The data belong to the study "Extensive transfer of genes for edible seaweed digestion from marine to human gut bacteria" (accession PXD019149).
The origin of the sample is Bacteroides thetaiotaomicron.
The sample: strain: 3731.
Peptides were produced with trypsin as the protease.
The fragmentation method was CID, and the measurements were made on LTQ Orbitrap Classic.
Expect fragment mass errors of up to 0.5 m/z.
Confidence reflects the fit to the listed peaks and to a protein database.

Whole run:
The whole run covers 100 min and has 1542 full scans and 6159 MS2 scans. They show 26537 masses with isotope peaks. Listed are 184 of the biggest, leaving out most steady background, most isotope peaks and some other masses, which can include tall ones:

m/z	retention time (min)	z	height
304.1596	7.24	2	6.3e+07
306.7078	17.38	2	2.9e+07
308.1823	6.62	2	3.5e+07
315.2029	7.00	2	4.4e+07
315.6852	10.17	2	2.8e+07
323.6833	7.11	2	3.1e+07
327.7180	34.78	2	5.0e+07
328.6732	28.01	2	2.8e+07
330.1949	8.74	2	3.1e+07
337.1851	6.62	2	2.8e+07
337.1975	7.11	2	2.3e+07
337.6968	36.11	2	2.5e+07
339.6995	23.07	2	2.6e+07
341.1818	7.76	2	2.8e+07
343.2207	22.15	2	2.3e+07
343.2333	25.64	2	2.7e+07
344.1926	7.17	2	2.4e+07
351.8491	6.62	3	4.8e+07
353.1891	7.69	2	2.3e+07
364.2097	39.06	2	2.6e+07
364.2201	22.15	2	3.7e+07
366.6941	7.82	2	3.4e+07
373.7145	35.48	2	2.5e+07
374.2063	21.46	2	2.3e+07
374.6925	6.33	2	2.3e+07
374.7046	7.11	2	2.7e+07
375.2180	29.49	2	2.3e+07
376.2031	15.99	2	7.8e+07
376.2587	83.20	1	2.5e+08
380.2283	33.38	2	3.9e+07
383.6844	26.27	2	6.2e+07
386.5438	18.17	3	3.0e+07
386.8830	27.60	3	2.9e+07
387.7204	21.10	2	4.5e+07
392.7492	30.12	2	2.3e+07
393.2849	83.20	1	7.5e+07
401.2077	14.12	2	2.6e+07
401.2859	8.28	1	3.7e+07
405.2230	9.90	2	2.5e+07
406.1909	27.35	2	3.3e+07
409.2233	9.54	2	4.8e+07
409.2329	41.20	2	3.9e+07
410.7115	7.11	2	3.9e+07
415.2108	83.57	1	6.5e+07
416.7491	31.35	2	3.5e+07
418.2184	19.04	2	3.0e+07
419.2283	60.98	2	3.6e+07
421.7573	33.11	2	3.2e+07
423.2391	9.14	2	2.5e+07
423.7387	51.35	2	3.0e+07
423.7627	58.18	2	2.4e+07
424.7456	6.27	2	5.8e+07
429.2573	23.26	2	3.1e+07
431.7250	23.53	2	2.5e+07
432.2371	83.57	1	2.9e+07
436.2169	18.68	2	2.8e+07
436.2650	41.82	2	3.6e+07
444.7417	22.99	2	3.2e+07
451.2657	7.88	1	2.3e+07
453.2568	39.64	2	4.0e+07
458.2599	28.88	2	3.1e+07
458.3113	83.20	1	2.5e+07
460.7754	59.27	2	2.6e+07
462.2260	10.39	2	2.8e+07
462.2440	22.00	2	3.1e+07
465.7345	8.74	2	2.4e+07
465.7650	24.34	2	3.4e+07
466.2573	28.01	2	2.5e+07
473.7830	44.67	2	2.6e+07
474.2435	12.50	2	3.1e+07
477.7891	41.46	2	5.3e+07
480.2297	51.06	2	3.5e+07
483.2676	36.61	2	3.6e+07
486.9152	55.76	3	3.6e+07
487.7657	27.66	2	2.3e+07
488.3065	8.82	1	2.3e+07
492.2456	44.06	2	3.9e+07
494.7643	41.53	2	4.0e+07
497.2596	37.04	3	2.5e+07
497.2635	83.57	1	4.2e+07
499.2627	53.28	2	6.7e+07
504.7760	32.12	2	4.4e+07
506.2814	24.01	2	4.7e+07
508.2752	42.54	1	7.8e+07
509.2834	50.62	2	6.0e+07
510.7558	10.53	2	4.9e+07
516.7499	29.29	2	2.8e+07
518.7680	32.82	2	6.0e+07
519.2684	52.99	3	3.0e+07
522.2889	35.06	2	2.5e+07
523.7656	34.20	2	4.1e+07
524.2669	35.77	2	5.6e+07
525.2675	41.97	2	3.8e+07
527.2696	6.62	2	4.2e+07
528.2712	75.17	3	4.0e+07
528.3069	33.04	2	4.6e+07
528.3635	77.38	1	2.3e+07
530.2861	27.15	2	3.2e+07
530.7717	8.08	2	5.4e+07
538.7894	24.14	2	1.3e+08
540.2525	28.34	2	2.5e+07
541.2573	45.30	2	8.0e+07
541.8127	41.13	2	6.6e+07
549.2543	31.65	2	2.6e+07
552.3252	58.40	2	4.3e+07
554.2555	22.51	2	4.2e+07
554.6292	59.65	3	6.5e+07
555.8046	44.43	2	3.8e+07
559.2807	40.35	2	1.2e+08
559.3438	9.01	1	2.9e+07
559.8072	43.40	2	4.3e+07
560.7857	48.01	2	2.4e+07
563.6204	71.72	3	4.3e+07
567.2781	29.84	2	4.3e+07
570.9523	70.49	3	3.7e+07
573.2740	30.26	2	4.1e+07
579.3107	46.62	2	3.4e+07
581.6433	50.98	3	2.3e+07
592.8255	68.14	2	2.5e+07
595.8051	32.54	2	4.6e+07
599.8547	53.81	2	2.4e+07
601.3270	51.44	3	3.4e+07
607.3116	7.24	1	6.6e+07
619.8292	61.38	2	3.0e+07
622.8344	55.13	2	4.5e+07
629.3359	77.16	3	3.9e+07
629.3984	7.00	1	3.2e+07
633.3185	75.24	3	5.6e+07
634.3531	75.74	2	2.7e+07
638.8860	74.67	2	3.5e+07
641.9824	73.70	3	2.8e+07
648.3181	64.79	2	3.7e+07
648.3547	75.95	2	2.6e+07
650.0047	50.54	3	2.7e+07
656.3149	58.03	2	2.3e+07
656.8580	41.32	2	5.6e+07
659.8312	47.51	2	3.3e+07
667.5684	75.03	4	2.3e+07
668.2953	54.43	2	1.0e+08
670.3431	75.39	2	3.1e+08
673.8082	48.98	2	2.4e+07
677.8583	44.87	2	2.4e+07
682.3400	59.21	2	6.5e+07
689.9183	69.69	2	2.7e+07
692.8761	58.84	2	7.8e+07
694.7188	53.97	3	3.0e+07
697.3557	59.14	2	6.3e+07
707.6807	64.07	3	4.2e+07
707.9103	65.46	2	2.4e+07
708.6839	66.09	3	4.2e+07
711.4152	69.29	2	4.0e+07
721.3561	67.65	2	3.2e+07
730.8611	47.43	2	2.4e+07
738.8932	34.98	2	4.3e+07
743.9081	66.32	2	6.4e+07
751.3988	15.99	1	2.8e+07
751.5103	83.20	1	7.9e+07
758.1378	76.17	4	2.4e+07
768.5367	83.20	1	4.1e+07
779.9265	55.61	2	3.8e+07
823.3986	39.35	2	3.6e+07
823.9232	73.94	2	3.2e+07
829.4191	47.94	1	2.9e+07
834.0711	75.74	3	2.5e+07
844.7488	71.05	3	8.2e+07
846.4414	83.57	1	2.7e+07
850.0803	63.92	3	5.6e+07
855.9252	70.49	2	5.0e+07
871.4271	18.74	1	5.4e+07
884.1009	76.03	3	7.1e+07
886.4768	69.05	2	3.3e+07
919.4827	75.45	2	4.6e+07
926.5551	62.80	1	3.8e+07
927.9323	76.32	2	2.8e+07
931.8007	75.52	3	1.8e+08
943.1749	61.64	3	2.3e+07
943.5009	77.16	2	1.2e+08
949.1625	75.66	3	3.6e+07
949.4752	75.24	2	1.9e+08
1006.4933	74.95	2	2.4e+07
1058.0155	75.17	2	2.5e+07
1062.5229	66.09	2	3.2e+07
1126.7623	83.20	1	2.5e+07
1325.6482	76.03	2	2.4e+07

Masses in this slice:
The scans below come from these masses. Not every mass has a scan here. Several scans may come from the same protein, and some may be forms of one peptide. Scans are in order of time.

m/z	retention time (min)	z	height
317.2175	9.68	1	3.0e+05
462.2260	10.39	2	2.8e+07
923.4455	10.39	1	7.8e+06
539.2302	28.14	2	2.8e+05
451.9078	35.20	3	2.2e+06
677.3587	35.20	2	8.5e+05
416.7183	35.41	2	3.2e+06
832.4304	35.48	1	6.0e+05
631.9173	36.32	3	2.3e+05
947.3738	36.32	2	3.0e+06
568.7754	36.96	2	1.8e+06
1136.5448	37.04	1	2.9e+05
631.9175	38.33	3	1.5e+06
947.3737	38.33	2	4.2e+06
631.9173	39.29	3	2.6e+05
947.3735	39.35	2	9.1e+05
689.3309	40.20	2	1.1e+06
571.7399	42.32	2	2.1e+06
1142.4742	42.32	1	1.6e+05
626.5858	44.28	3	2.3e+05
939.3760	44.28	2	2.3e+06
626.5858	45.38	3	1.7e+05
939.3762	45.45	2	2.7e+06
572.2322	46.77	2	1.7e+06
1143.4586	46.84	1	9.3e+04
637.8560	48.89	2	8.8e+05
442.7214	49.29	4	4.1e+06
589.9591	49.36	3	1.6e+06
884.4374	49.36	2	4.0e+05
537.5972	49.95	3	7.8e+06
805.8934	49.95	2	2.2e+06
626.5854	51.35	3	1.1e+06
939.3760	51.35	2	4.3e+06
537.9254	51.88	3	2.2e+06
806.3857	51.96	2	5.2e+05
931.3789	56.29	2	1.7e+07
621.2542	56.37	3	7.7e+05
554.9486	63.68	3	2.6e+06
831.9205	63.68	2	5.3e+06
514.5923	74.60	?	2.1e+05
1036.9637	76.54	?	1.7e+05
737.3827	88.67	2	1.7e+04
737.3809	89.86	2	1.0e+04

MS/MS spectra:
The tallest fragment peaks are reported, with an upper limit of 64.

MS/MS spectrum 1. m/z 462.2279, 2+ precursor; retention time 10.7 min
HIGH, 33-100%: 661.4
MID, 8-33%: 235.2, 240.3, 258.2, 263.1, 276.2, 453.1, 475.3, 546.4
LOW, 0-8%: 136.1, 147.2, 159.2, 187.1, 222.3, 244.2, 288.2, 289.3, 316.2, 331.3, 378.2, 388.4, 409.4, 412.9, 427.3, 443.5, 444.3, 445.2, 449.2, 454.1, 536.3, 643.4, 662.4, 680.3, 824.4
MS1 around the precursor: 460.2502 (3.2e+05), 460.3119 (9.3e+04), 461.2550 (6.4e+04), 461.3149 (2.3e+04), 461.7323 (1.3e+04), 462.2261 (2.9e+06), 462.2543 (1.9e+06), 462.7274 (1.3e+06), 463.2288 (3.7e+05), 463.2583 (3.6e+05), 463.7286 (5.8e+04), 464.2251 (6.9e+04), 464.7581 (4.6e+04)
Ranking:
  VYDASGSPK (firm, 99%)
Source protein: Porin family protein (DW011_22290, A0A173TQS5)
Fragment ions: 661.4 [y7], 235.2 [a2], 263.1 [b2], 453.1 [precursor-H2O 2+], 546.4 [y6], 475.3 [y5], 824.4 [y8], 378.2 [b3], 136.1 [immonium Y], 388.4 [y4], 449.2 [b4], 147.2 [y1], 643.4 [y7-H2O], 244.2 [y2], 331.3 [y3], 536.3 [b5], 680.3 [b7]

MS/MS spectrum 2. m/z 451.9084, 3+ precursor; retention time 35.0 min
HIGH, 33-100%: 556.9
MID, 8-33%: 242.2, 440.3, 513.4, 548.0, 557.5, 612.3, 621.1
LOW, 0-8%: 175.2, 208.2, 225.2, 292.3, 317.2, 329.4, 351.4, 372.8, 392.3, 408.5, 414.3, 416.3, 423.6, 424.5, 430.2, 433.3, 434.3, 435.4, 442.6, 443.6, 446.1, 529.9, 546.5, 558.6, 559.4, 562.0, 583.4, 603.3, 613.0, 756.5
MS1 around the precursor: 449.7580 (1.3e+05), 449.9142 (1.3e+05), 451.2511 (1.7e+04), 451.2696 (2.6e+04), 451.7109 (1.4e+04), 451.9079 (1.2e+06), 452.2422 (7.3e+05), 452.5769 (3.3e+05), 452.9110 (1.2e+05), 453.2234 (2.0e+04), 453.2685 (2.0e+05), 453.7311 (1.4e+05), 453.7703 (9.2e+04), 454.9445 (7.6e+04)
Ranking:
  IQSLESIHEAAR (firm, 99%)
Source protein: tRNA threonylcarbamoyladenosine biosynthesis protein TsaE (ydiB, A0A174UKI6)
Fragment ions: 556.9 [y10 2+], 621.1 [y11 2+], 513.4 [y9 2+], 548.0 [y10-H2O 2+], 242.2 [b2], 225.2 [b2-NH3], 392.3 [y7 2+]

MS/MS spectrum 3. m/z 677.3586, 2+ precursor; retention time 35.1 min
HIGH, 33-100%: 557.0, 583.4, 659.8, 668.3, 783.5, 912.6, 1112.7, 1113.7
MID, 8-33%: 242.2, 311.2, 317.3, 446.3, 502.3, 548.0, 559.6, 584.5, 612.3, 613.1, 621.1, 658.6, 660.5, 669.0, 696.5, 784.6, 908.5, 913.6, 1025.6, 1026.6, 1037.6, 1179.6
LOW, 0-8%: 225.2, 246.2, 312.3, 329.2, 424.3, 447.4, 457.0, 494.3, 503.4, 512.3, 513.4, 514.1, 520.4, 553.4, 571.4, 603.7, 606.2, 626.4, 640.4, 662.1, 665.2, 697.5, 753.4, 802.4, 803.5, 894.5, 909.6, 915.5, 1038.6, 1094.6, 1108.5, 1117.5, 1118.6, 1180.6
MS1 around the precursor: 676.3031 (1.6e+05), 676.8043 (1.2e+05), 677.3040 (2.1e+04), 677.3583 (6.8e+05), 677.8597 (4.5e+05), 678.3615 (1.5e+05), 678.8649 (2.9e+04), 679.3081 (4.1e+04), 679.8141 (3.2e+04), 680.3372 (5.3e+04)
The same neutral mass as scan 2, in a different charge state and at about the same time. Recurring here: scan 2's b2, y9 2+, y10 2+ and y11 2+.
Ranking:
  IQSLESIHEAAR (firm, 99%)
Source protein: tRNA threonylcarbamoyladenosine biosynthesis protein TsaE (ydiB, A0A174UKI6)
Fragment ions: 1112.7 [y10], 557.0 [y10 2+], 668.3 [precursor-H2O 2+], 783.5 [y7], 583.4 [y5], 912.6 [y8], 1113.7 [y10 iso1], 446.3 [y4], 1025.6 [y9], 621.1 [y11 2+], 784.6 [y7 iso1], 908.5 [b8], 696.5 [y6], 913.6 [y8 iso1], 548.0 [y10-H2O 2+], 584.5 [y5 iso1], 317.3 [y3], 1037.6 [b9], 242.2 [b2], 311.2 [b3-H2O], 658.6 [b6], 1026.6 [y9 iso1], 1179.6 [b11], 329.2 [b3], 1108.5 [b10], 909.6 [b8 iso1], 447.4 [y4 iso1], 513.4 [y9 2+], 225.2 [b2-NH3], 1038.6 [b9 iso1], 894.5 [y8-H2O], 697.5 [y6 iso1], 424.3 [b4-H2O], 753.4 [b7-H2O], 553.4 [b5-H2O], 1094.6 [y10-H2O], 246.2 [y2], 1180.6 [b11 iso1], 640.4 [b6-H2O], 457.0 [y8 2+], 571.4 [b5]

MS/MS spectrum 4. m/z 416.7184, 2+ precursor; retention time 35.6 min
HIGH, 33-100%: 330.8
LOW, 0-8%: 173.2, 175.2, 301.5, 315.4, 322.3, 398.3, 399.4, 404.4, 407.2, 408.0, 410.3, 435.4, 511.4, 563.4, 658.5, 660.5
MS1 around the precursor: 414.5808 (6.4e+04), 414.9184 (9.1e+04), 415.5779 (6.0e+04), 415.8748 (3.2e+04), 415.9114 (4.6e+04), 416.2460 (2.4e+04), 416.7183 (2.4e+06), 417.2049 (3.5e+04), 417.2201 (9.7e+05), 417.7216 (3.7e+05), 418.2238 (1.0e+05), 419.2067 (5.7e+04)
Ranking:
  GDPQLFR (firm, 99%)
Source protein: Redoxin domain-containing protein (KHY35_04620, A0A3E5H952)
Fragment ions: 330.8 [y5 2+], 660.5 [y5], 322.3 [y2], 398.3 [b4], 511.4 [b5], 435.4 [y3], 173.2 [b2], 399.4 [b4 iso1], 175.2 [y1], 658.5 [b6]

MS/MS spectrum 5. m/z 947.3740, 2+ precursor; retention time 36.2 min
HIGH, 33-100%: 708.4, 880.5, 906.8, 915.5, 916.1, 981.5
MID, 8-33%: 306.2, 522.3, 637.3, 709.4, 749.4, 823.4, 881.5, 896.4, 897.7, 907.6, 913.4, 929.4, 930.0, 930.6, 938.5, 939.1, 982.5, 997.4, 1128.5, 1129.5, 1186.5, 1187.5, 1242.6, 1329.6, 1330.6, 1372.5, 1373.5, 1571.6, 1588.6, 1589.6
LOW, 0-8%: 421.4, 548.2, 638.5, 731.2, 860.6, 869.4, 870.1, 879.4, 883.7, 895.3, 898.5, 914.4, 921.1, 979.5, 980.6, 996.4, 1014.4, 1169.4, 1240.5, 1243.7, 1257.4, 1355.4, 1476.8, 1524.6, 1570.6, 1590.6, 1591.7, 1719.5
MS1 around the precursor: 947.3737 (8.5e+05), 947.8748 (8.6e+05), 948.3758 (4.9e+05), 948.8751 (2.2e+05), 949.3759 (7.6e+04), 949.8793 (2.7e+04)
Ranking:
  VGM[+15.9949]NM[+15.9949]SNFTGDADTDMR (firm, 99%)
Source protein: Porin family protein (DW011_22290, A0A173TQS5)
Fragment ions: 880.5 [y8], 981.5 [y9], 708.4 [y6], 306.2 [y2], 1128.5 [y10], 1588.6 [b15], 1186.5 [b11], 637.3 [y5], 522.3 [y4], 1329.6 [y12], 982.5 [y9 iso1], 1589.6 [b15 iso1], 1372.5 [b13], 896.4 [b8-NH3], 938.5 [precursor-H2O 2+], 881.5 [y8 iso1], 1242.6 [y11], 1330.6 [y12 iso1], 823.4 [y7], 1187.5 [b11 iso1], 1129.5 [y10 iso1], 913.4 [b8], 997.4 [b9-NH3], 749.4 [b7-NH3], 1373.5 [b13 iso1], 709.4 [y6 iso1], 1571.6 [b15-NH3], 1014.4 [b9], 869.4 [y15 2+], 996.4 [b9-H2O], 1243.7 [y11 iso1], 1169.4 [b11-NH3], 1240.5 [b12-NH3], 421.4 [y3], 914.4 [b8 iso1], 895.3 [b8-H2O], 638.5 [y5 iso1], 1570.6 [b15-H2O], 1355.4 [b13-NH3], 548.2 [b5-NH3]

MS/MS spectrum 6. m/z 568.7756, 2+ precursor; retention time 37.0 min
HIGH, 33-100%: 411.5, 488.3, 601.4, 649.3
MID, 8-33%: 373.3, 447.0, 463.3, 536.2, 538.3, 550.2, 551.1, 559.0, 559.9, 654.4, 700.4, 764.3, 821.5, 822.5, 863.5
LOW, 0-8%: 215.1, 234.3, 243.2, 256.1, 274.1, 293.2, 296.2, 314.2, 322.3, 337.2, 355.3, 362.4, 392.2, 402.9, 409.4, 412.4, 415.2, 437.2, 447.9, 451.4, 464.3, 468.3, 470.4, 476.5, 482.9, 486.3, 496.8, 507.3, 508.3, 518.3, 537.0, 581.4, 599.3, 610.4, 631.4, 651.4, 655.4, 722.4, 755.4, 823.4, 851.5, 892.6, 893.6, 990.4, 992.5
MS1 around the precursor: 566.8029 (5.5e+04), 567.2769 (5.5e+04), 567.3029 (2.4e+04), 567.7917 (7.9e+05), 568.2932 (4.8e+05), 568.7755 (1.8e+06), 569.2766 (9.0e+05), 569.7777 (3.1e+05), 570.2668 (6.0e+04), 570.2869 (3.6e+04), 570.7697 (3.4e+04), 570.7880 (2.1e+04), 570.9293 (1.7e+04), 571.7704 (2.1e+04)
Ranking:
  GSEYVIDPEK (firm, 99%)
Source protein: Transcriptional regulator (asnC_1, A0A0N7I9N3)
Fragment ions: 488.3 [y4], 601.4 [y5], 649.3 [b6], 559.9 [precursor-H2O 2+], 536.2 [b5], 700.4 [y6], 863.5 [y7], 373.3 [y3], 764.3 [b7], 631.4 [b6-H2O], 437.2 [b4], 518.3 [b5-H2O], 496.8 [y8 2+], 990.4 [b9], 256.1 [b3-H2O], 409.4 [a4]

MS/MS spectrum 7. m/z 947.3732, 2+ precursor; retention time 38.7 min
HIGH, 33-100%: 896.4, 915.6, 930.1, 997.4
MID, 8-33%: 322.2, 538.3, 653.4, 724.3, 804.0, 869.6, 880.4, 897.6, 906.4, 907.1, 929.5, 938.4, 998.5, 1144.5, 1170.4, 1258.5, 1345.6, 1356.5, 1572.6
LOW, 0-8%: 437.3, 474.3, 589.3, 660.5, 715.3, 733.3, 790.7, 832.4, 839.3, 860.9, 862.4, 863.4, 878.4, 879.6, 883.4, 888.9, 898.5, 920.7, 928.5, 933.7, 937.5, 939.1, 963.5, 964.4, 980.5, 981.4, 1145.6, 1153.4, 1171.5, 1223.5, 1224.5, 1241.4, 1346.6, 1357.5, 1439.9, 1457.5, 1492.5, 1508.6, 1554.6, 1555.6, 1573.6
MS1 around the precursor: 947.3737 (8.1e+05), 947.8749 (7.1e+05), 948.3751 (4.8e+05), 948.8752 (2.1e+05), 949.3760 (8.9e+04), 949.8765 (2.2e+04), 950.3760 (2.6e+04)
Ranking:
  VGMNM[+15.9949]SNFTGDADTDM[+15.9949]R (good, 95%)
Source protein: Porin family protein (DW011_22290, A0A173TQS5)
Fragment ions: 997.4 [y9], 896.4 [y8], 724.3 [y6], 1170.4 [b11], 897.6 [y8 iso1], 1572.6 [b15], 1144.5 [y10], 653.4 [y5], 1356.5 [b13], 538.3 [y4], 322.2 [y2], 1345.6 [y12], 880.4 [b8-NH3], 938.4 [precursor-H2O 2+], 998.5 [b9], 869.6 [y15 2+], 1258.5 [y11], 804.0 [y14 2+], 839.3 [y7], 1573.6 [b15 iso1], 1492.5 [y13], 1554.6 [b15-H2O], 733.3 [b7-NH3], 1171.5 [b11 iso1], 878.4 [y8-H2O], 1357.5 [b13 iso1], 1223.5 [b12-H2O], 437.3 [y3], 1457.5 [b14], 1145.6 [y10 iso1], 1346.6 [y12 iso1]

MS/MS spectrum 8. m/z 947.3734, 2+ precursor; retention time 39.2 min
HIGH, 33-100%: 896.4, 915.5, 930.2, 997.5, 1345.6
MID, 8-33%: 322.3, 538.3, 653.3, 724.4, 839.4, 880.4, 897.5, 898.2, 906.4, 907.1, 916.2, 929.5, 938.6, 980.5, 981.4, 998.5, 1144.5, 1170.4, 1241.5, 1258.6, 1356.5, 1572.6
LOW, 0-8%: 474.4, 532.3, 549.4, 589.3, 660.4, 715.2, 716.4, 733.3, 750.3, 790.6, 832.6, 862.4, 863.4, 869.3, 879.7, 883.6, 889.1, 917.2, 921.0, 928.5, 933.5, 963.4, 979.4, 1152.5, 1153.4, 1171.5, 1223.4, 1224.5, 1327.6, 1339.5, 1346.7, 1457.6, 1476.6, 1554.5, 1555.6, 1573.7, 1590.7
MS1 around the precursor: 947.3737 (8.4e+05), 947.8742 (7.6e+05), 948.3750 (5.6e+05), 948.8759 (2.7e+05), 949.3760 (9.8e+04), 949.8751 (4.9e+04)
Same precursor as scan 7. A modification may sit on another residue here, which would move the fragments between the two sites. The peaks in common include scan 7's y5, y6, y7, y8, y9, y10, y11 and y12.
Ranking:
  VGM[+15.9949]NMSNFTGDADTDM[+15.9949]R (firm, 98%)
Source protein: Porin family protein (DW011_22290, A0A173TQS5)
Fragment ions: 997.5 [y9], 896.4 [y8], 1345.6 [y12], 724.4 [y6], 1572.6 [b15], 1144.5 [y10], 653.3 [y5], 538.3 [y4], 1170.4 [b11], 1356.5 [b13], 1258.6 [y11], 322.3 [y2], 880.4 [b8-NH3], 839.4 [y7], 981.4 [b9-NH3], 938.6 [precursor-H2O 2+], 1241.5 [b12], 898.2 [y16 2+], 980.5 [b9-H2O or y9-NH3], 733.3 [b7-NH3], 1224.5 [b12-NH3], 549.4 [b5], 1476.6 [y13], 1590.7 [y14], 532.3 [b5-NH3], 750.3 [b7], 1152.5 [b11-H2O], 1346.7 [y12 iso1], 1171.5 [b11 iso1], 979.4 [y9-H2O], 1327.6 [y12-H2O], 1339.5 [b13-NH3], 1457.6 [b14]

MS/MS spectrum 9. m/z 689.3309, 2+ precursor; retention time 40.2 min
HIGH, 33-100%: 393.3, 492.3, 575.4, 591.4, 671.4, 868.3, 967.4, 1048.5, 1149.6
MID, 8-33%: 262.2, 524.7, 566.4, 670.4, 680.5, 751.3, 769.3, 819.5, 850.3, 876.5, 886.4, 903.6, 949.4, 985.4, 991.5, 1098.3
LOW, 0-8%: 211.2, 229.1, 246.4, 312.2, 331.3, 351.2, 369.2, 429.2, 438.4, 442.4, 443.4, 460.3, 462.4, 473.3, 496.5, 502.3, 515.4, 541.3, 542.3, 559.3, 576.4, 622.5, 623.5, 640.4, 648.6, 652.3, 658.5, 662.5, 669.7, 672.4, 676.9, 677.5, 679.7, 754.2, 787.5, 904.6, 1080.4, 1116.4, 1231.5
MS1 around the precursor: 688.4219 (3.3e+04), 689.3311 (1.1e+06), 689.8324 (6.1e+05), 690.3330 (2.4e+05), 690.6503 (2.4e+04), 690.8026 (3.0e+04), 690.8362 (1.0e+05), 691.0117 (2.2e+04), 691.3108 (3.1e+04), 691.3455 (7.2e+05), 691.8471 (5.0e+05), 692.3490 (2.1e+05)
Ranking:
  EVTGN[+0.9840]GEVVVMDK (firm, 99%)
Source protein: Redoxin domain-containing protein (KHY35_04620, A0A3E5H952)
Fragment ions: 575.4 [y11 2+], 492.3 [y4], 1149.6 [y11], 393.3 [y3], 591.4 [y5], 1048.5 [y10], 769.3 [b8-H2O], 991.5 [y9], 670.4 [b7-H2O], 680.5 [precursor-H2O 2+], 262.2 [y2], 985.4 [b10], 886.4 [b9], 524.7 [y10 2+], 566.4 [y11-H2O 2+], 819.5 [y7], 876.5 [y8], 312.2 [b3-H2O], 1116.4 [b11], 541.3 [b6-H2O], 559.3 [b6], 787.5 [b8], 369.2 [b4-H2O], 211.2 [b2-H2O], 229.1 [b2], 502.3 [b5], 496.5 [y9 2+]

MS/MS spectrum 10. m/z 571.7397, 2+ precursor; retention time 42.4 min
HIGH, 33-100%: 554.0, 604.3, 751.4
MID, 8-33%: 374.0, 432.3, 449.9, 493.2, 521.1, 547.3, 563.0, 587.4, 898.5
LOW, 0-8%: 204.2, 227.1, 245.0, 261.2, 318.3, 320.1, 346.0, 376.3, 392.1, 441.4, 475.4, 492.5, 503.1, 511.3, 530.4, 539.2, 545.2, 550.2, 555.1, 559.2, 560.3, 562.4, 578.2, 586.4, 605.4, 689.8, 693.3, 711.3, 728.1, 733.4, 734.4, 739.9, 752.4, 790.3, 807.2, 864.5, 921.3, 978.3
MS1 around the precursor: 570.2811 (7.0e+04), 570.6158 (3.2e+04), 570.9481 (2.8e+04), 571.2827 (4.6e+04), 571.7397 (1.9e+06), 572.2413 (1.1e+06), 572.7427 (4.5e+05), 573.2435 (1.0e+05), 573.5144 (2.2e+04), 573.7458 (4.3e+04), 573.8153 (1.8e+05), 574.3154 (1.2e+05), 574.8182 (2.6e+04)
Ranking:
  EDFFGDNGGGK (firm, 99%)
Source protein: Porin family protein (DW011_22290, A0A173TQS5)
Fragment ions: 604.3 [y7], 751.4 [y8], 521.1 [b4-H2O], 547.3 [y6], 432.3 [y5], 449.9 [y9 2+], 563.0 [precursor-H2O 2+], 898.5 [y9], 587.4 [y7-NH3], 376.3 [y8 2+], 318.3 [y4], 539.2 [b4], 605.4 [y7 iso1], 693.3 [b6-H2O], 245.0 [b2], 392.1 [b3], 586.4 [y7-H2O], 227.1 [b2-H2O], 752.4 [y8 iso1], 261.2 [y3], 734.4 [y8-NH3], 711.3 [b6], 204.2 [y2]

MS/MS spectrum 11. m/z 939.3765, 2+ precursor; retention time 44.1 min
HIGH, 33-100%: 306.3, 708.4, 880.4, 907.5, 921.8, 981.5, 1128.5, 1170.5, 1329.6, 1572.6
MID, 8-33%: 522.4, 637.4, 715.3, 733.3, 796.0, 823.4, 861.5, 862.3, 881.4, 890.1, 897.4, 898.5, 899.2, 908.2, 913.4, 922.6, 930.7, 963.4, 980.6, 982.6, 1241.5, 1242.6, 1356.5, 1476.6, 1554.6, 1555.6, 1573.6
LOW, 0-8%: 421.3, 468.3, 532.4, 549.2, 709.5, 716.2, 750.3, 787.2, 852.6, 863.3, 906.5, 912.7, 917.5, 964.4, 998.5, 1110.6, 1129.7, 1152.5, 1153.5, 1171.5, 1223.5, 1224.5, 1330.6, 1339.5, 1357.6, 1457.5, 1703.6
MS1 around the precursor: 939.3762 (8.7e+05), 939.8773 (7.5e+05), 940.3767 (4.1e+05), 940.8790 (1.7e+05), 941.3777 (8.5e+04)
Against scan 7, this peptide measures about 15.99 Da lighter. Shared peaks include scan 7's b9, b11, b13, b14 and b15. Shifted by that mass: that scan's y2 to 306.3, y3 to 421.3, y4 to 522.4, y5 to 637.4, y6 to 708.4.
Ranking:
  VGMNM[+15.9949]SNFTGDADTDMR (good, 95%)
Source protein: Porin family protein (DW011_22290, A0A173TQS5)
Fragment ions: 880.4 [y8], 981.5 [y9], 708.4 [y6], 1572.6 [b15], 1128.5 [y10], 1329.6 [y12], 306.3 [y2], 1170.5 [b11], 522.4 [y4], 1356.5 [b13], 637.4 [y5], 930.7 [precursor-H2O 2+], 1242.6 [y11], 823.4 [y7], 980.6 [b9-H2O], 796.0 [y14 2+], 963.4 [y9-H2O], 881.4 [y8 iso1], 862.3 [y8-H2O], 890.1 [y16 2+], 982.6 [y9 iso1], 1476.6 [y13], 1555.6 [b15-H2O iso1], 1554.6 [b15-H2O], 861.5 [y15 2+], 733.3 [b7-NH3], 897.4 [b8], 1241.5 [b12], 1330.6 [y12 iso1], 1153.5 [b11-NH3], 421.3 [y3], 998.5 [b9], 1223.5 [b12-H2O], 1129.7 [y10 iso1], 750.3 [b7], 549.2 [b5], 1152.5 [b11-H2O], 1339.5 [b13-NH3], 1171.5 [b11 iso1], 1110.6 [y10-H2O], 709.5 [y6 iso1], 532.4 [b5-NH3], 1357.6 [b13 iso1], 1457.5 [b14]

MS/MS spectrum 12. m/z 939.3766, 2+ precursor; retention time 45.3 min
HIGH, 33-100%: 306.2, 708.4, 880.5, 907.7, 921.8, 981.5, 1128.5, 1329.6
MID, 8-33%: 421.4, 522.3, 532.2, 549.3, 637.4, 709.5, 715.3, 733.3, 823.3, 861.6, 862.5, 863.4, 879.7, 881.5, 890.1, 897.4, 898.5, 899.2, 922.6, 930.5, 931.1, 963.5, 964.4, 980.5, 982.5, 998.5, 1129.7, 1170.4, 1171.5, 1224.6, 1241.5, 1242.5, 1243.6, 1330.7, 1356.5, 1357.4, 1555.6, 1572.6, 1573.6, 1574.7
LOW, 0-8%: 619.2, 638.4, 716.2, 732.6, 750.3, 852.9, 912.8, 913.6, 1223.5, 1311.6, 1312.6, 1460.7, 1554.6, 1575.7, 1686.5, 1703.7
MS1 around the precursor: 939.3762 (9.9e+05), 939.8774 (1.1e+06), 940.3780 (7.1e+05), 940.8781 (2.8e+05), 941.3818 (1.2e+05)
The same precursor as scan 11. A modification may sit on another residue here, which would move the fragments between the two sites. The peaks in common include scan 11's y7, y8, y9, y10, y11, y12, y15 2+ and y16 2+.
Ranking:
  VGM[+15.9949]NMSNFTGDADTDMR (good, 95%)
Source protein: Porin family protein (DW011_22290, A0A173TQS5)
Fragment ions: 981.5 [y9], 880.5 [y8], 1329.6 [y12], 708.4 [y6], 1128.5 [y10], 306.2 [y2], 1572.6 [b15], 982.5 [y9 iso1], 1330.7 [y12 iso1], 1242.5 [y11], 637.4 [y5], 1170.4 [b11], 522.3 [y4], 881.5 [y8 iso1], 1356.5 [b13], 930.5 [precursor-H2O 2+], 1573.6 [b15 iso1], 823.3 [y7], 980.5 [b9-H2O], 1129.7 [y10 iso1], 890.1 [y16 2+], 897.4 [b8], 1171.5 [b11 iso1], 1243.6 [y11 iso1], 862.5 [y8-H2O], 1574.7 [y14], 733.3 [b7-NH3], 963.5 [y9-H2O], 898.5 [b8 iso1], 998.5 [b9], 1555.6 [b15-NH3], 1224.6 [b12-NH3 or y11-H2O], 549.3 [b5], 861.6 [y15 2+], 1357.4 [b13 iso1], 1241.5 [b12], 709.5 [y6 iso1], 532.2 [b5-NH3], 421.4 [y3], 1460.7 [y13], 1554.6 [b15-H2O], 750.3 [b7], 619.2 [b6-NH3], 1312.6 [y12-NH3], 1311.6 [y12-H2O], 1575.7 [y14 iso1], 1223.5 [b12-H2O], 638.4 [y5 iso1]

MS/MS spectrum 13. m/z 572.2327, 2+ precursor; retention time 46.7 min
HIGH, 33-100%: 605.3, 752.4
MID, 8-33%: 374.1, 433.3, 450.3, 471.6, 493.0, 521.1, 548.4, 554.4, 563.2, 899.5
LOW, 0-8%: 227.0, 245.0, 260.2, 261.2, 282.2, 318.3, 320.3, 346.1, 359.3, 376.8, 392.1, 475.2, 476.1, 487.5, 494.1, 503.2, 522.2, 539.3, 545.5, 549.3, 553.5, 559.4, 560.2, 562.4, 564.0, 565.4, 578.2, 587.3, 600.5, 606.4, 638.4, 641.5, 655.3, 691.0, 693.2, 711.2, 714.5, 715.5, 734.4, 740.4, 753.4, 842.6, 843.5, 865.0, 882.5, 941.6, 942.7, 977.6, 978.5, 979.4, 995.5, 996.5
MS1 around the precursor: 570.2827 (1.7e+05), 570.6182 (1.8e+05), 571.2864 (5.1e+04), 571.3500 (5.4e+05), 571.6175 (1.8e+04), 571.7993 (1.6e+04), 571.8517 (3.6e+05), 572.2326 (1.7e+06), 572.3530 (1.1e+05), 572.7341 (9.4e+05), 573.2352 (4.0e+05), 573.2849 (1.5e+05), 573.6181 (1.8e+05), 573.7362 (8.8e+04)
Against scan 10, the neutral mass is about 0.99 Da heavier. Recurring here: scan 10's b2, b3, b4, b6, y3, y4, y8 2+ and y9 2+.
Ranking:
  EDFFGDN[+0.9840]GGGK (firm, 98%)
Source protein: Porin family protein (DW011_22290, A0A173TQS5)
Fragment ions: 605.3 [y7], 752.4 [y8], 521.1 [b4-H2O], 433.3 [y5], 563.2 [precursor-H2O 2+], 548.4 [y6], 374.1 [b3-H2O], 450.3 [y9 2+], 899.5 [y9], 587.3 [y7-H2O], 606.4 [y7 iso1], 376.8 [y8 2+], 753.4 [y8 iso1], 539.3 [b4], 392.1 [b3], 522.2 [b4-H2O iso1], 245.0 [b2], 734.4 [y8-H2O], 261.2 [y3], 979.4 [b10-H2O], 711.2 [b6], 318.3 [y4], 549.3 [y6 iso1]

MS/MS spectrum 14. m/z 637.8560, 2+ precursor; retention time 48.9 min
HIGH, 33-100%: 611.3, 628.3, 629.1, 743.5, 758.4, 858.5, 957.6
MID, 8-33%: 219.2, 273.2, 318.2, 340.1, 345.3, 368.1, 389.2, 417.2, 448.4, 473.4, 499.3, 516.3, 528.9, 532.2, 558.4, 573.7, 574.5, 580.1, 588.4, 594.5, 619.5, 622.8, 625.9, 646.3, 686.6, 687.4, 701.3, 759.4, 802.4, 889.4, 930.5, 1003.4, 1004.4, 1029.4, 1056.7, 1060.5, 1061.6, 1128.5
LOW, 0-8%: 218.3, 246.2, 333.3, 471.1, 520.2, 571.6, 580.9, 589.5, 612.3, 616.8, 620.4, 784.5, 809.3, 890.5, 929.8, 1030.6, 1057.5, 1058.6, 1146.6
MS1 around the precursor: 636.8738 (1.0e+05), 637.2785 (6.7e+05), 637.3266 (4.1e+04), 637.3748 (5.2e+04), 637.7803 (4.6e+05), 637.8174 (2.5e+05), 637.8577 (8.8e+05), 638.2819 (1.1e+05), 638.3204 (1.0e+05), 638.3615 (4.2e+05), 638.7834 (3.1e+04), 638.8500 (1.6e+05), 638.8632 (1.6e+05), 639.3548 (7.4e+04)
Ranking:
  FAVVDGQNVVVK (firm, 99%)
Source protein: Porin family protein (DW011_22290, A0A173TQS5)
Fragment ions: 858.5 [y8], 957.6 [y9], 629.1 [precursor-H2O 2+], 743.5 [y7], 528.9 [y10 2+], 1056.7 [y10], 1029.4 [b10], 532.2 [b5], 318.2 [b3], 930.5 [b9], 389.2 [a4], 417.2 [b4], 345.3 [y3], 558.4 [y5], 219.2 [b2], 686.6 [y6], 246.2 [y2], 1030.6 [b10 iso1], 1057.5 [y10 iso1]

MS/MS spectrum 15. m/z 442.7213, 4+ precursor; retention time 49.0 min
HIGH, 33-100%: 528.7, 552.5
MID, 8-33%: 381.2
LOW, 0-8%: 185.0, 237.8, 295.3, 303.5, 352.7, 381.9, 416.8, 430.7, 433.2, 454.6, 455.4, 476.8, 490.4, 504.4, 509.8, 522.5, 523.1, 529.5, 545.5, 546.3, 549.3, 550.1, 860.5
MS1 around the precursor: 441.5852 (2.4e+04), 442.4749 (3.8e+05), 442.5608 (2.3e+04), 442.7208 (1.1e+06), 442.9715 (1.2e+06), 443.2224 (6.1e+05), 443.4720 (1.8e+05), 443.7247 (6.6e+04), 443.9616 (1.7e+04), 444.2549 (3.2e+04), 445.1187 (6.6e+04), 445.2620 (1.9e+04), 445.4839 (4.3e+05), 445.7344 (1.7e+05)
Ranking:
  IAGVKEDFFGDN[+0.9840]GGGKR (good, 95%)
Source protein: Porin family protein (DW011_22290, A0A173TQS5)
Fragment ions: 528.7 [y15 3+ or y10 2+], 552.5 [y16 3+], 381.2 [y8 2+], 454.6 [y9 2+], 303.5 [y9 3+], 185.0 [b2], 295.3 [y6 2+], 476.8 [y13 3+], 237.8 [y5 2+]

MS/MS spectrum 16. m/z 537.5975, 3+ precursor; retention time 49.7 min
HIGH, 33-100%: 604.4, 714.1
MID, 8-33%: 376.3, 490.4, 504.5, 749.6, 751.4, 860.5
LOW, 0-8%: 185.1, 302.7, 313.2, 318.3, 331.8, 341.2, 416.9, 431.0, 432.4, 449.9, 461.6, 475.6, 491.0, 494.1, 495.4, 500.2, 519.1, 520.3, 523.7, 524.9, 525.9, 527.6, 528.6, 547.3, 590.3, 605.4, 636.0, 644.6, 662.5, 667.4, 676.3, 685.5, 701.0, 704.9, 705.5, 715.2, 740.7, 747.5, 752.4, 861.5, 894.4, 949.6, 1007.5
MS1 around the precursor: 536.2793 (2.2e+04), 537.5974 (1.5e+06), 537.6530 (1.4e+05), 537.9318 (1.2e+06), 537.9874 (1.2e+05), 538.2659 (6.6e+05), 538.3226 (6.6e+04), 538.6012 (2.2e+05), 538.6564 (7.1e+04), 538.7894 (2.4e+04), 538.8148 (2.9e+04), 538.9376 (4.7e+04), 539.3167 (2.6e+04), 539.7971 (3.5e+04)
Relative to scan 10, the neutral mass is about 468.31 Da heavier. Recurring here: scan 10's y5, y6, y7, y8 and y8 2+. Moved by the same mass: scan 10's b3 to 860.5 (b8 here).
Ranking:
  IAGVKEDFFGDNGGGK (firm, 99%)
Source protein: Porin family protein (DW011_22290, A0A173TQS5)
Fragment ions: 714.1 [y14 2+], 604.4 [y7], 749.6 [y15 2+], 860.5 [b8], 376.3 [y8 2+], 504.5 [b9 2+], 751.4 [y8], 636.0 [y12 2+], 605.4 [y7 iso1], 547.3 [y6], 861.5 [b8 iso1], 185.1 [b2], 432.4 [y5], 431.0 [b8 2+], 341.2 [b4], 752.4 [y8 iso1]

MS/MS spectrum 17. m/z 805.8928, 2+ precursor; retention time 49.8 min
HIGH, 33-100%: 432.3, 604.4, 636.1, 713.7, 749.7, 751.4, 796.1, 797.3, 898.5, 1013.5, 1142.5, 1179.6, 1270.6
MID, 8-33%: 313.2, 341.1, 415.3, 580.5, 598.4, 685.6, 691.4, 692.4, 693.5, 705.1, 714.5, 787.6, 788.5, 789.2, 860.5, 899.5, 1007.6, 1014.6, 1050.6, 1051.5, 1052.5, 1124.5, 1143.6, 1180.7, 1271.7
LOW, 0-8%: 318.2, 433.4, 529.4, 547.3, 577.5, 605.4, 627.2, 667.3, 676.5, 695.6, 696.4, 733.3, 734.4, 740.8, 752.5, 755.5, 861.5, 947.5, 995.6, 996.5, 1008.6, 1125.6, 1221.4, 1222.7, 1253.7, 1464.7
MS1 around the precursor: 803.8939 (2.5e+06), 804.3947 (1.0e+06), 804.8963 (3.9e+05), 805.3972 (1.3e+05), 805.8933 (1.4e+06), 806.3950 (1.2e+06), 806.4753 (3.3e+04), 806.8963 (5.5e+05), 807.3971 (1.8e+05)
The same neutral mass as scan 16, in a different charge state and at about the same time. Recurring here: that scan's b4, b8, y5, y6, y7, y8, y12 2+ and y15 2+.
Ranking:
  IAGVKEDFFGDNGGGK (firm, 99%)
Source protein: Porin family protein (DW011_22290, A0A173TQS5)
Fragment ions: 797.3 [precursor-H2O 2+], 1142.5 [y11], 898.5 [y9], 1013.5 [y10], 636.1 [y12 2+], 432.3 [y5], 1179.6 [b11], 1270.6 [y12], 749.7 [y15 2+], 604.4 [y7], 751.4 [y8], 1143.6 [y11 iso1], 705.1 [y14-H2O 2+], 899.5 [y9 iso1], 1271.7 [y12 iso1], 1180.7 [b11 iso1], 1007.6 [b9], 1124.5 [y11-H2O], 685.6 [y13 2+], 860.5 [b8], 1014.6 [y10 iso1], 598.4 [b6], 415.3 [y5-NH3], 580.5 [b6-H2O], 341.1 [b4], 313.2 [a4], 605.4 [y7 iso1], 752.5 [y8 iso1], 318.2 [y4], 1008.6 [b9 iso1], 733.3 [y8-H2O], 529.4 [y6-H2O], 1253.7 [y12-NH3], 995.6 [y10-H2O], 861.5 [b8 iso1], 547.3 [y6], 1464.7 [b15], 433.4 [y5 iso1]

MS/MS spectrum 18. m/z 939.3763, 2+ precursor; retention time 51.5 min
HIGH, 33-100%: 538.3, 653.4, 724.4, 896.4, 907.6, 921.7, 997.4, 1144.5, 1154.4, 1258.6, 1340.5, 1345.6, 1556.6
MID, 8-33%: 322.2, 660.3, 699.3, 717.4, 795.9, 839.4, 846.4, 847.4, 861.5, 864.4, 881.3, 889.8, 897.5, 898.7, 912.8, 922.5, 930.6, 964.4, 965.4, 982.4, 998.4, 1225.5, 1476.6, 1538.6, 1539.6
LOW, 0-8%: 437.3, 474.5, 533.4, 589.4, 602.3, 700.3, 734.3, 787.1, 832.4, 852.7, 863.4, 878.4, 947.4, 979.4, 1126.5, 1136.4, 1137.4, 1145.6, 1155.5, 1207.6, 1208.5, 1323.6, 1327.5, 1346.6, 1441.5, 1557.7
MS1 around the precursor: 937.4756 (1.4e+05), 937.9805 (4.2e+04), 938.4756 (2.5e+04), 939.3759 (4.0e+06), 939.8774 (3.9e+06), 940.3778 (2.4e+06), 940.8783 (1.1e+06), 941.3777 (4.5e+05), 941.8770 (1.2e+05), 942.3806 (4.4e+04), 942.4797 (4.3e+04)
The same precursor as scan 11, but 7 min later. A modification may sit on another residue here, which would move the fragments between the two sites. The peaks in common include that scan's y13, y14 2+, y15 2+ and y16 2+.
Ranking:
  VGMNMSNFTGDADTDM[+15.9949]R (firm, 99%)
Source protein: Porin family protein (DW011_22290, A0A173TQS5)
Fragment ions: 997.4 [y9], 896.4 [y8], 1345.6 [y12], 724.4 [y6], 1144.5 [y10], 1258.6 [y11], 653.4 [y5], 1154.4 [b11], 1556.6 [b15], 538.3 [y4], 1340.5 [b13], 864.4 [b8-NH3], 322.2 [y2], 839.4 [y7], 930.6 [precursor-H2O 2+], 965.4 [b9-NH3], 1476.6 [y13], 1225.5 [b12], 717.4 [b7-NH3], 964.4 [b9-H2O], 861.5 [y15 2+], 1538.6 [b15-H2O], 897.5 [y8 iso1], 795.9 [y14 2+], 982.4 [b9], 889.8 [y16 2+], 1539.6 [b15-H2O iso1], 998.4 [y9 iso1], 1208.5 [b12-NH3], 1207.6 [b12-H2O], 533.4 [b5], 979.4 [y9-H2O], 863.4 [b8-H2O], 1145.6 [y10 iso1], 1346.6 [y12 iso1], 1327.5 [y12-H2O], 1137.4 [b11-NH3], 734.3 [b7], 1323.6 [b13-NH3], 1557.7 [b15 iso1], 1136.4 [b11-H2O], 437.3 [y3], 602.3 [b6-H2O], 878.4 [y8-H2O], 1155.5 [b11 iso1]

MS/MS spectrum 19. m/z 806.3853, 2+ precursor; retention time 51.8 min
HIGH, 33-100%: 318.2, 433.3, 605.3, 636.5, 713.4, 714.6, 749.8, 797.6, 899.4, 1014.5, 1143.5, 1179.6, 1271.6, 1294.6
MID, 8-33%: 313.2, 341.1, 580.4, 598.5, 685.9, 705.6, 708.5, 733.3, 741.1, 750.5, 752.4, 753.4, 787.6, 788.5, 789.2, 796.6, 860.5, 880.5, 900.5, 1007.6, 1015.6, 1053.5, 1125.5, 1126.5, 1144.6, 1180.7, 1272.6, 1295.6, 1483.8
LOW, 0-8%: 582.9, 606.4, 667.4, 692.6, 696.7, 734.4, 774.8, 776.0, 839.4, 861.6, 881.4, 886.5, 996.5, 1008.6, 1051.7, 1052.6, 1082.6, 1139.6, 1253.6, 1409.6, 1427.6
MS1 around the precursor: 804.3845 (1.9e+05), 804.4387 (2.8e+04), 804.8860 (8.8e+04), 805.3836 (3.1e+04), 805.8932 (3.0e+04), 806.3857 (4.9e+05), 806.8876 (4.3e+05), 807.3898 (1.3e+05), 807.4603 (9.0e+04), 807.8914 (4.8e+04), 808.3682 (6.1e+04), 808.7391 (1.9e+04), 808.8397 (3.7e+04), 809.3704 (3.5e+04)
Compared with scan 17, this peptide measures about 0.99 Da heavier. Shared peaks include scan 17's b6, b8, b9, b11, y4, y12 2+, y13 2+ and y15 2+.
Ranking:
  IAGVKEDFFGDN[+0.9840]GGGK (firm, 99%)
Source protein: Porin family protein (DW011_22290, A0A173TQS5)
Fragment ions: 714.6 [y14 2+], 1143.5 [y11], 797.6 [precursor-H2O 2+], 899.4 [y9], 1271.6 [y12], 1179.6 [b11], 749.8 [y15 2+], 636.5 [y12 2+], 1014.5 [y10], 1294.6 [b12], 713.4 [b7], 433.3 [y5], 605.3 [y7], 318.2 [y4], 752.4 [y8], 1144.6 [y11 iso1], 1007.6 [b9], 1272.6 [y12 iso1], 1295.6 [b12 iso1], 1125.5 [y11-H2O], 900.5 [y9 iso1], 1180.7 [b11 iso1], 1015.6 [y10 iso1], 598.5 [b6], 860.5 [b8], 341.1 [b4], 685.9 [y13 2+], 580.4 [b6-H2O], 313.2 [a4], 733.3 [b15 2+], 753.4 [y8 iso1], 1126.5 [y11-H2O iso1], 1253.6 [y12-H2O], 1427.6 [y14], 1409.6 [y14-H2O], 606.4 [y7 iso1], 1008.6 [b9 iso1], 861.6 [b8 iso1], 996.5 [y10-H2O]

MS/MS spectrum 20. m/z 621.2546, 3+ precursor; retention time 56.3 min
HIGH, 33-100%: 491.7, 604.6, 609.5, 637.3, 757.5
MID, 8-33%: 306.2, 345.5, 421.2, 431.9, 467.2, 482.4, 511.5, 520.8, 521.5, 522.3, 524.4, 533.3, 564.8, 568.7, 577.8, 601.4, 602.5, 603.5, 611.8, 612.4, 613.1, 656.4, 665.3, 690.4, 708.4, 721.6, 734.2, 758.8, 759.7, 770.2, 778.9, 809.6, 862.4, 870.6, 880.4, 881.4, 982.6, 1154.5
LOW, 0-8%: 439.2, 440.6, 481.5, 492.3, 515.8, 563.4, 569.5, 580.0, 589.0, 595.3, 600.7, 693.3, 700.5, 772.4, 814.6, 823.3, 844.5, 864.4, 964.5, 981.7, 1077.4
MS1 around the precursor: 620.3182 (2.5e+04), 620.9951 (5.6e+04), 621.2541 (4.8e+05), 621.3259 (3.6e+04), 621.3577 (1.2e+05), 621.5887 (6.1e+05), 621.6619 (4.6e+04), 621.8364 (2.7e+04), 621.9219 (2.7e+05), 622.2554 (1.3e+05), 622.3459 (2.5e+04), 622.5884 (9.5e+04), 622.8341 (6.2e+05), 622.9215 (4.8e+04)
Against scan 18, this peptide measures about 16.00 Da lighter. Recurring here: scan 18's b5, b7, b9 and b11. Moved by the same mass: that scan's y2 to 306.2, y3 to 421.2, y4 to 522.3, y5 to 637.3, y6 to 708.4.
Ranking:
  VGMNMSNFTGDADTDMR (firm, 99%)
Source protein: Porin family protein (DW011_22290, A0A173TQS5)
Fragment ions: 604.6 [b12-H2O 2+], 637.3 [y5], 491.7 [b9 2+ or y9 2+], 306.2 [y2], 533.3 [b5], 862.4 [y8-H2O], 577.8 [b11 2+], 721.6 [b14 2+], 982.6 [b9], 880.4 [y8], 522.3 [y4], 431.9 [y8-H2O 2+], 1154.5 [b11], 708.4 [y6], 778.9 [b15 2+ or y14-H2O 2+], 511.5 [b10-H2O 2+], 568.7 [b11-H2O 2+], 665.3 [y12 2+], 421.2 [y3], 734.2 [b7], 564.8 [y10 2+], 823.3 [y7], 440.6 [y8 2+], 864.4 [b8-NH3]

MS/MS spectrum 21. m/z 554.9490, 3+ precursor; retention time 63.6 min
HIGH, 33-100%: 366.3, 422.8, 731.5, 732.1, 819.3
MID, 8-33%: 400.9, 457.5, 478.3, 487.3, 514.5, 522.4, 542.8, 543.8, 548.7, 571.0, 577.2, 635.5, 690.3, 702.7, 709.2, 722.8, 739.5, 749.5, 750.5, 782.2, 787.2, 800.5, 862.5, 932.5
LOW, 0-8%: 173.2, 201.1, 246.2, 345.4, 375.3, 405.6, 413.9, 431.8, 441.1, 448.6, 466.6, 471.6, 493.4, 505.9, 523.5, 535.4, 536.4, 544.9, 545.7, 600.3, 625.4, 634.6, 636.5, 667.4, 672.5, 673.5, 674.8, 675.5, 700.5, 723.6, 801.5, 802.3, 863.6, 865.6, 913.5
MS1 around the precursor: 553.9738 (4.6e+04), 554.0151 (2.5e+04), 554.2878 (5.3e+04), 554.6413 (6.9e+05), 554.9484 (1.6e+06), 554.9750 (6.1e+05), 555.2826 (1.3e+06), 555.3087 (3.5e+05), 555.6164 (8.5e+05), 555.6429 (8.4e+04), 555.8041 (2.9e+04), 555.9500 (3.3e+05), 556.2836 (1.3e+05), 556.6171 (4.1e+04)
Ranking:
  ANPMYLELPVM[+15.9949]AAAR (firm, 99%)
Source protein: Porin family protein (DW011_22290, A0A173TQS5)
Fragment ions: 731.5 [y7], 422.8 [y8 2+], 819.3 [b7], 366.3 [y7 2+], 487.3 [y9 2+], 739.5 [y13 2+], 543.8 [y10 2+], 690.3 [b6], 932.5 [b8], 478.3 [y9-H2O 2+], 577.2 [b5], 709.2 [b13 2+], 246.2 [y2], 625.4 [y11 2+]

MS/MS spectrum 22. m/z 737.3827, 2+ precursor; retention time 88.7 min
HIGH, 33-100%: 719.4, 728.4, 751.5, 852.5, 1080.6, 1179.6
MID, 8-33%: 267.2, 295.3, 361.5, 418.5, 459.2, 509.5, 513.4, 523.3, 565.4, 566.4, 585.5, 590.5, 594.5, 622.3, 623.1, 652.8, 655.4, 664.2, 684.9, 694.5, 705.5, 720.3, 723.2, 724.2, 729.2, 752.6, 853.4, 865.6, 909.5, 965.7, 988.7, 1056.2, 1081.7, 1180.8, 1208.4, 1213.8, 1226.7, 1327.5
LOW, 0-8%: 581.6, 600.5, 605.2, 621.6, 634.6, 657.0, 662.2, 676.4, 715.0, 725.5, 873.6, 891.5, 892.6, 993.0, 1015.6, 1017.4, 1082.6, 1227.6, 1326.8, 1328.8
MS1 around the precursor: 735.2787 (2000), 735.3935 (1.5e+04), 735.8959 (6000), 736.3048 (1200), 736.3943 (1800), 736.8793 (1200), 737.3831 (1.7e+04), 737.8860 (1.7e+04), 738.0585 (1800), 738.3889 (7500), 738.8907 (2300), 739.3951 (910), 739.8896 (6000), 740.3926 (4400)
Ranking:
  FFVDLTGEFGLTK (firm, 99%)
Source protein: Porin family protein (DW011_22290, A0A173TQS5)
Fragment ions: 852.5 [y8], 1179.6 [y11], 751.5 [y7], 1080.6 [y10], 728.4 [precursor-H2O 2+], 295.3 [b2], 622.3 [b5], 1081.7 [y10 iso1], 1180.8 [y11 iso1], 565.4 [y5], 267.2 [a2], 965.7 [y9], 909.5 [b8], 418.5 [y4], 752.6 [y7 iso1], 1226.7 [b11], 694.5 [y6], 853.4 [y8 iso1], 590.5 [y11 2+], 705.5 [b6-H2O], 1227.6 [b11 iso1], 891.5 [b8-H2O], 1326.8 [y12], 676.4 [y6-H2O]

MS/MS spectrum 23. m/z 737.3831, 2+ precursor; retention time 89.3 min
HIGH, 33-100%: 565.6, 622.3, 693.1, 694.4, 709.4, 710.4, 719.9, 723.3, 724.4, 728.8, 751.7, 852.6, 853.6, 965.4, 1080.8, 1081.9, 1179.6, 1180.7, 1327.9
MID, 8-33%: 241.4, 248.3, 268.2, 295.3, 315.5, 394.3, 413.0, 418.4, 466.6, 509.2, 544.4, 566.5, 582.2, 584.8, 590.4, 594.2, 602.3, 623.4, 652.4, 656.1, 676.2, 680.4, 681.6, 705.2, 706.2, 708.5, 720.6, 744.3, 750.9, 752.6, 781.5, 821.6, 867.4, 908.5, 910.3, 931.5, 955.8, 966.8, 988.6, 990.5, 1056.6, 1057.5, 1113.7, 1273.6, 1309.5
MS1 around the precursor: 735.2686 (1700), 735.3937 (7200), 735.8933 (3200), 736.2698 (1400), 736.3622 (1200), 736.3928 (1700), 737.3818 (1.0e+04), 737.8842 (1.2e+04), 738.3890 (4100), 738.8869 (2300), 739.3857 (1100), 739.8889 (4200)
The same precursor as scan 22. The peaks in common include that scan's y5, y6, y7, y8, y9, y10, y11 and y11 2+.
Ranking:
  FFVDLTGEFGLTK (firm, 99%)
Source protein: Porin family protein (DW011_22290, A0A173TQS5)
Fragment ions: 1080.8 [y10], 728.8 [precursor-H2O 2+], 852.6 [y8], 723.3 [b6], 965.4 [y9], 751.7 [y7], 565.6 [y5], 1179.6 [y11], 853.6 [y8 iso1], 724.4 [b6 iso1], 694.4 [y6], 1327.9 [b12], 622.3 [b5], 1180.7 [y11 iso1], 1081.9 [y10 iso1], 248.3 [y2], 566.5 [y5 iso1], 1056.6 [b9], 295.3 [b2], 418.4 [y4], 509.2 [b4], 1113.7 [b10], 623.4 [b5 iso1], 752.6 [y7 iso1], 590.4 [y11 2+], 394.3 [b3]

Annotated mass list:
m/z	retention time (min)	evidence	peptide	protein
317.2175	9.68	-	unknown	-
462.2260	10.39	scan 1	VYDASGSPK	Porin family protein (A0A173TQS5)
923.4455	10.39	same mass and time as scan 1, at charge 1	VYDASGSPK	Porin family protein (A0A173TQS5)
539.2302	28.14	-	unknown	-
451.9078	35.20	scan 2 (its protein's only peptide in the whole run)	IQSLESIHEAAR	ydiB (rests on one peptide)
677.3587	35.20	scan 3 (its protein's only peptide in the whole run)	IQSLESIHEAAR	ydiB (rests on one peptide)
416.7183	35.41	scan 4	GDPQLFR	Redoxin domain-containing protein (A0A3E5H952)
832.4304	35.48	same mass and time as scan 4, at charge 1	GDPQLFR	Redoxin domain-containing protein (A0A3E5H952)
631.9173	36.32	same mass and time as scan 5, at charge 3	VGM[+15.9949]NM[+15.9949]SNFTGDADTDMR	Porin family protein (A0A173TQS5)
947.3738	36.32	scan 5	VGM[+15.9949]NM[+15.9949]SNFTGDADTDMR	Porin family protein (A0A173TQS5)
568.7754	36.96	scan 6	GSEYVIDPEK	Transcriptional regulator (A0A0N7I9N3)
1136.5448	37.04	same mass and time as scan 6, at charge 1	GSEYVIDPEK	Transcriptional regulator (A0A0N7I9N3)
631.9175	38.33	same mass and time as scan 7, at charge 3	VGMNM[+15.9949]SNFTGDADTDM[+15.9949]R	Porin family protein (A0A173TQS5)
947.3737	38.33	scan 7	VGMNM[+15.9949]SNFTGDADTDM[+15.9949]R	Porin family protein (A0A173TQS5)
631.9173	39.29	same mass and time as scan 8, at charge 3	VGM[+15.9949]NMSNFTGDADTDM[+15.9949]R	Porin family protein (A0A173TQS5)
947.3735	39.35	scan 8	VGM[+15.9949]NMSNFTGDADTDM[+15.9949]R	Porin family protein (A0A173TQS5)
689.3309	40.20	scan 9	EVTGN[+0.9840]GEVVVMDK	Redoxin domain-containing protein (A0A3E5H952)
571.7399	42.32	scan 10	EDFFGDNGGGK	Porin family protein (A0A173TQS5)
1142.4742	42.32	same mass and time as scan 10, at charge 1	EDFFGDNGGGK	Porin family protein (A0A173TQS5)
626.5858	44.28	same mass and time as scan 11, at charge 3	VGMNM[+15.9949]SNFTGDADTDMR	Porin family protein (A0A173TQS5)
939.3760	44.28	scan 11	VGMNM[+15.9949]SNFTGDADTDMR	Porin family protein (A0A173TQS5)
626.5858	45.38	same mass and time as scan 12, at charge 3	VGM[+15.9949]NMSNFTGDADTDMR	Porin family protein (A0A173TQS5)
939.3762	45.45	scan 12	VGM[+15.9949]NMSNFTGDADTDMR	Porin family protein (A0A173TQS5)
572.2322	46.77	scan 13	EDFFGDN[+0.9840]GGGK	Porin family protein (A0A173TQS5)
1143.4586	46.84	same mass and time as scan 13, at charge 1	EDFFGDN[+0.9840]GGGK	Porin family protein (A0A173TQS5)
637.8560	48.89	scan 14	FAVVDGQNVVVK	Porin family protein (A0A173TQS5)
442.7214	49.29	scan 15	IAGVKEDFFGDN[+0.9840]GGGKR	Porin family protein (A0A173TQS5)
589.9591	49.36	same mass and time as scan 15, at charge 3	IAGVKEDFFGDN[+0.9840]GGGKR	Porin family protein (A0A173TQS5)
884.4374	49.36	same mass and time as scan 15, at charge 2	IAGVKEDFFGDN[+0.9840]GGGKR	Porin family protein (A0A173TQS5)
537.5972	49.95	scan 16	IAGVKEDFFGDNGGGK	Porin family protein (A0A173TQS5)
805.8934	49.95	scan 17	IAGVKEDFFGDNGGGK	Porin family protein (A0A173TQS5)
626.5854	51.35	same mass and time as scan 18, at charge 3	VGMNMSNFTGDADTDM[+15.9949]R	Porin family protein (A0A173TQS5)
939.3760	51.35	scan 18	VGMNMSNFTGDADTDM[+15.9949]R	Porin family protein (A0A173TQS5)
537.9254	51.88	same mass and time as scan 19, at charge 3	IAGVKEDFFGDN[+0.9840]GGGK	Porin family protein (A0A173TQS5)
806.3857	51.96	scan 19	IAGVKEDFFGDN[+0.9840]GGGK	Porin family protein (A0A173TQS5)
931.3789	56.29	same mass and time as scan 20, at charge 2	VGMNMSNFTGDADTDMR	Porin family protein (A0A173TQS5)
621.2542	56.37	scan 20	VGMNMSNFTGDADTDMR	Porin family protein (A0A173TQS5)
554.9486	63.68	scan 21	ANPMYLELPVM[+15.9949]AAAR	Porin family protein (A0A173TQS5)
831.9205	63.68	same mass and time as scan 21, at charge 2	ANPMYLELPVM[+15.9949]AAAR	Porin family protein (A0A173TQS5)
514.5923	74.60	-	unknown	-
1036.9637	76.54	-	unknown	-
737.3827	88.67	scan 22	FFVDLTGEFGLTK	Porin family protein (A0A173TQS5)
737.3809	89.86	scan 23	FFVDLTGEFGLTK	Porin family protein (A0A173TQS5)

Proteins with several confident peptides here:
- Scans 1, 5, 7, 8, 10, 11, 12, 13, 14, 15, 16, 17, 18, 19, 20, 21, 22 and 23: 8 peptides of Porin family protein (DW011_22290, A0A173TQS5). These scans cover residues 27-43, 80-106, 121-137 and 153-174 of its 186 residues.
- Scans 4 and 9: 2 peptides of Redoxin domain-containing protein (KHY35_04620, A0A3E5H952). These scans cover residues 32-44 and 130-136 of its 154 residues.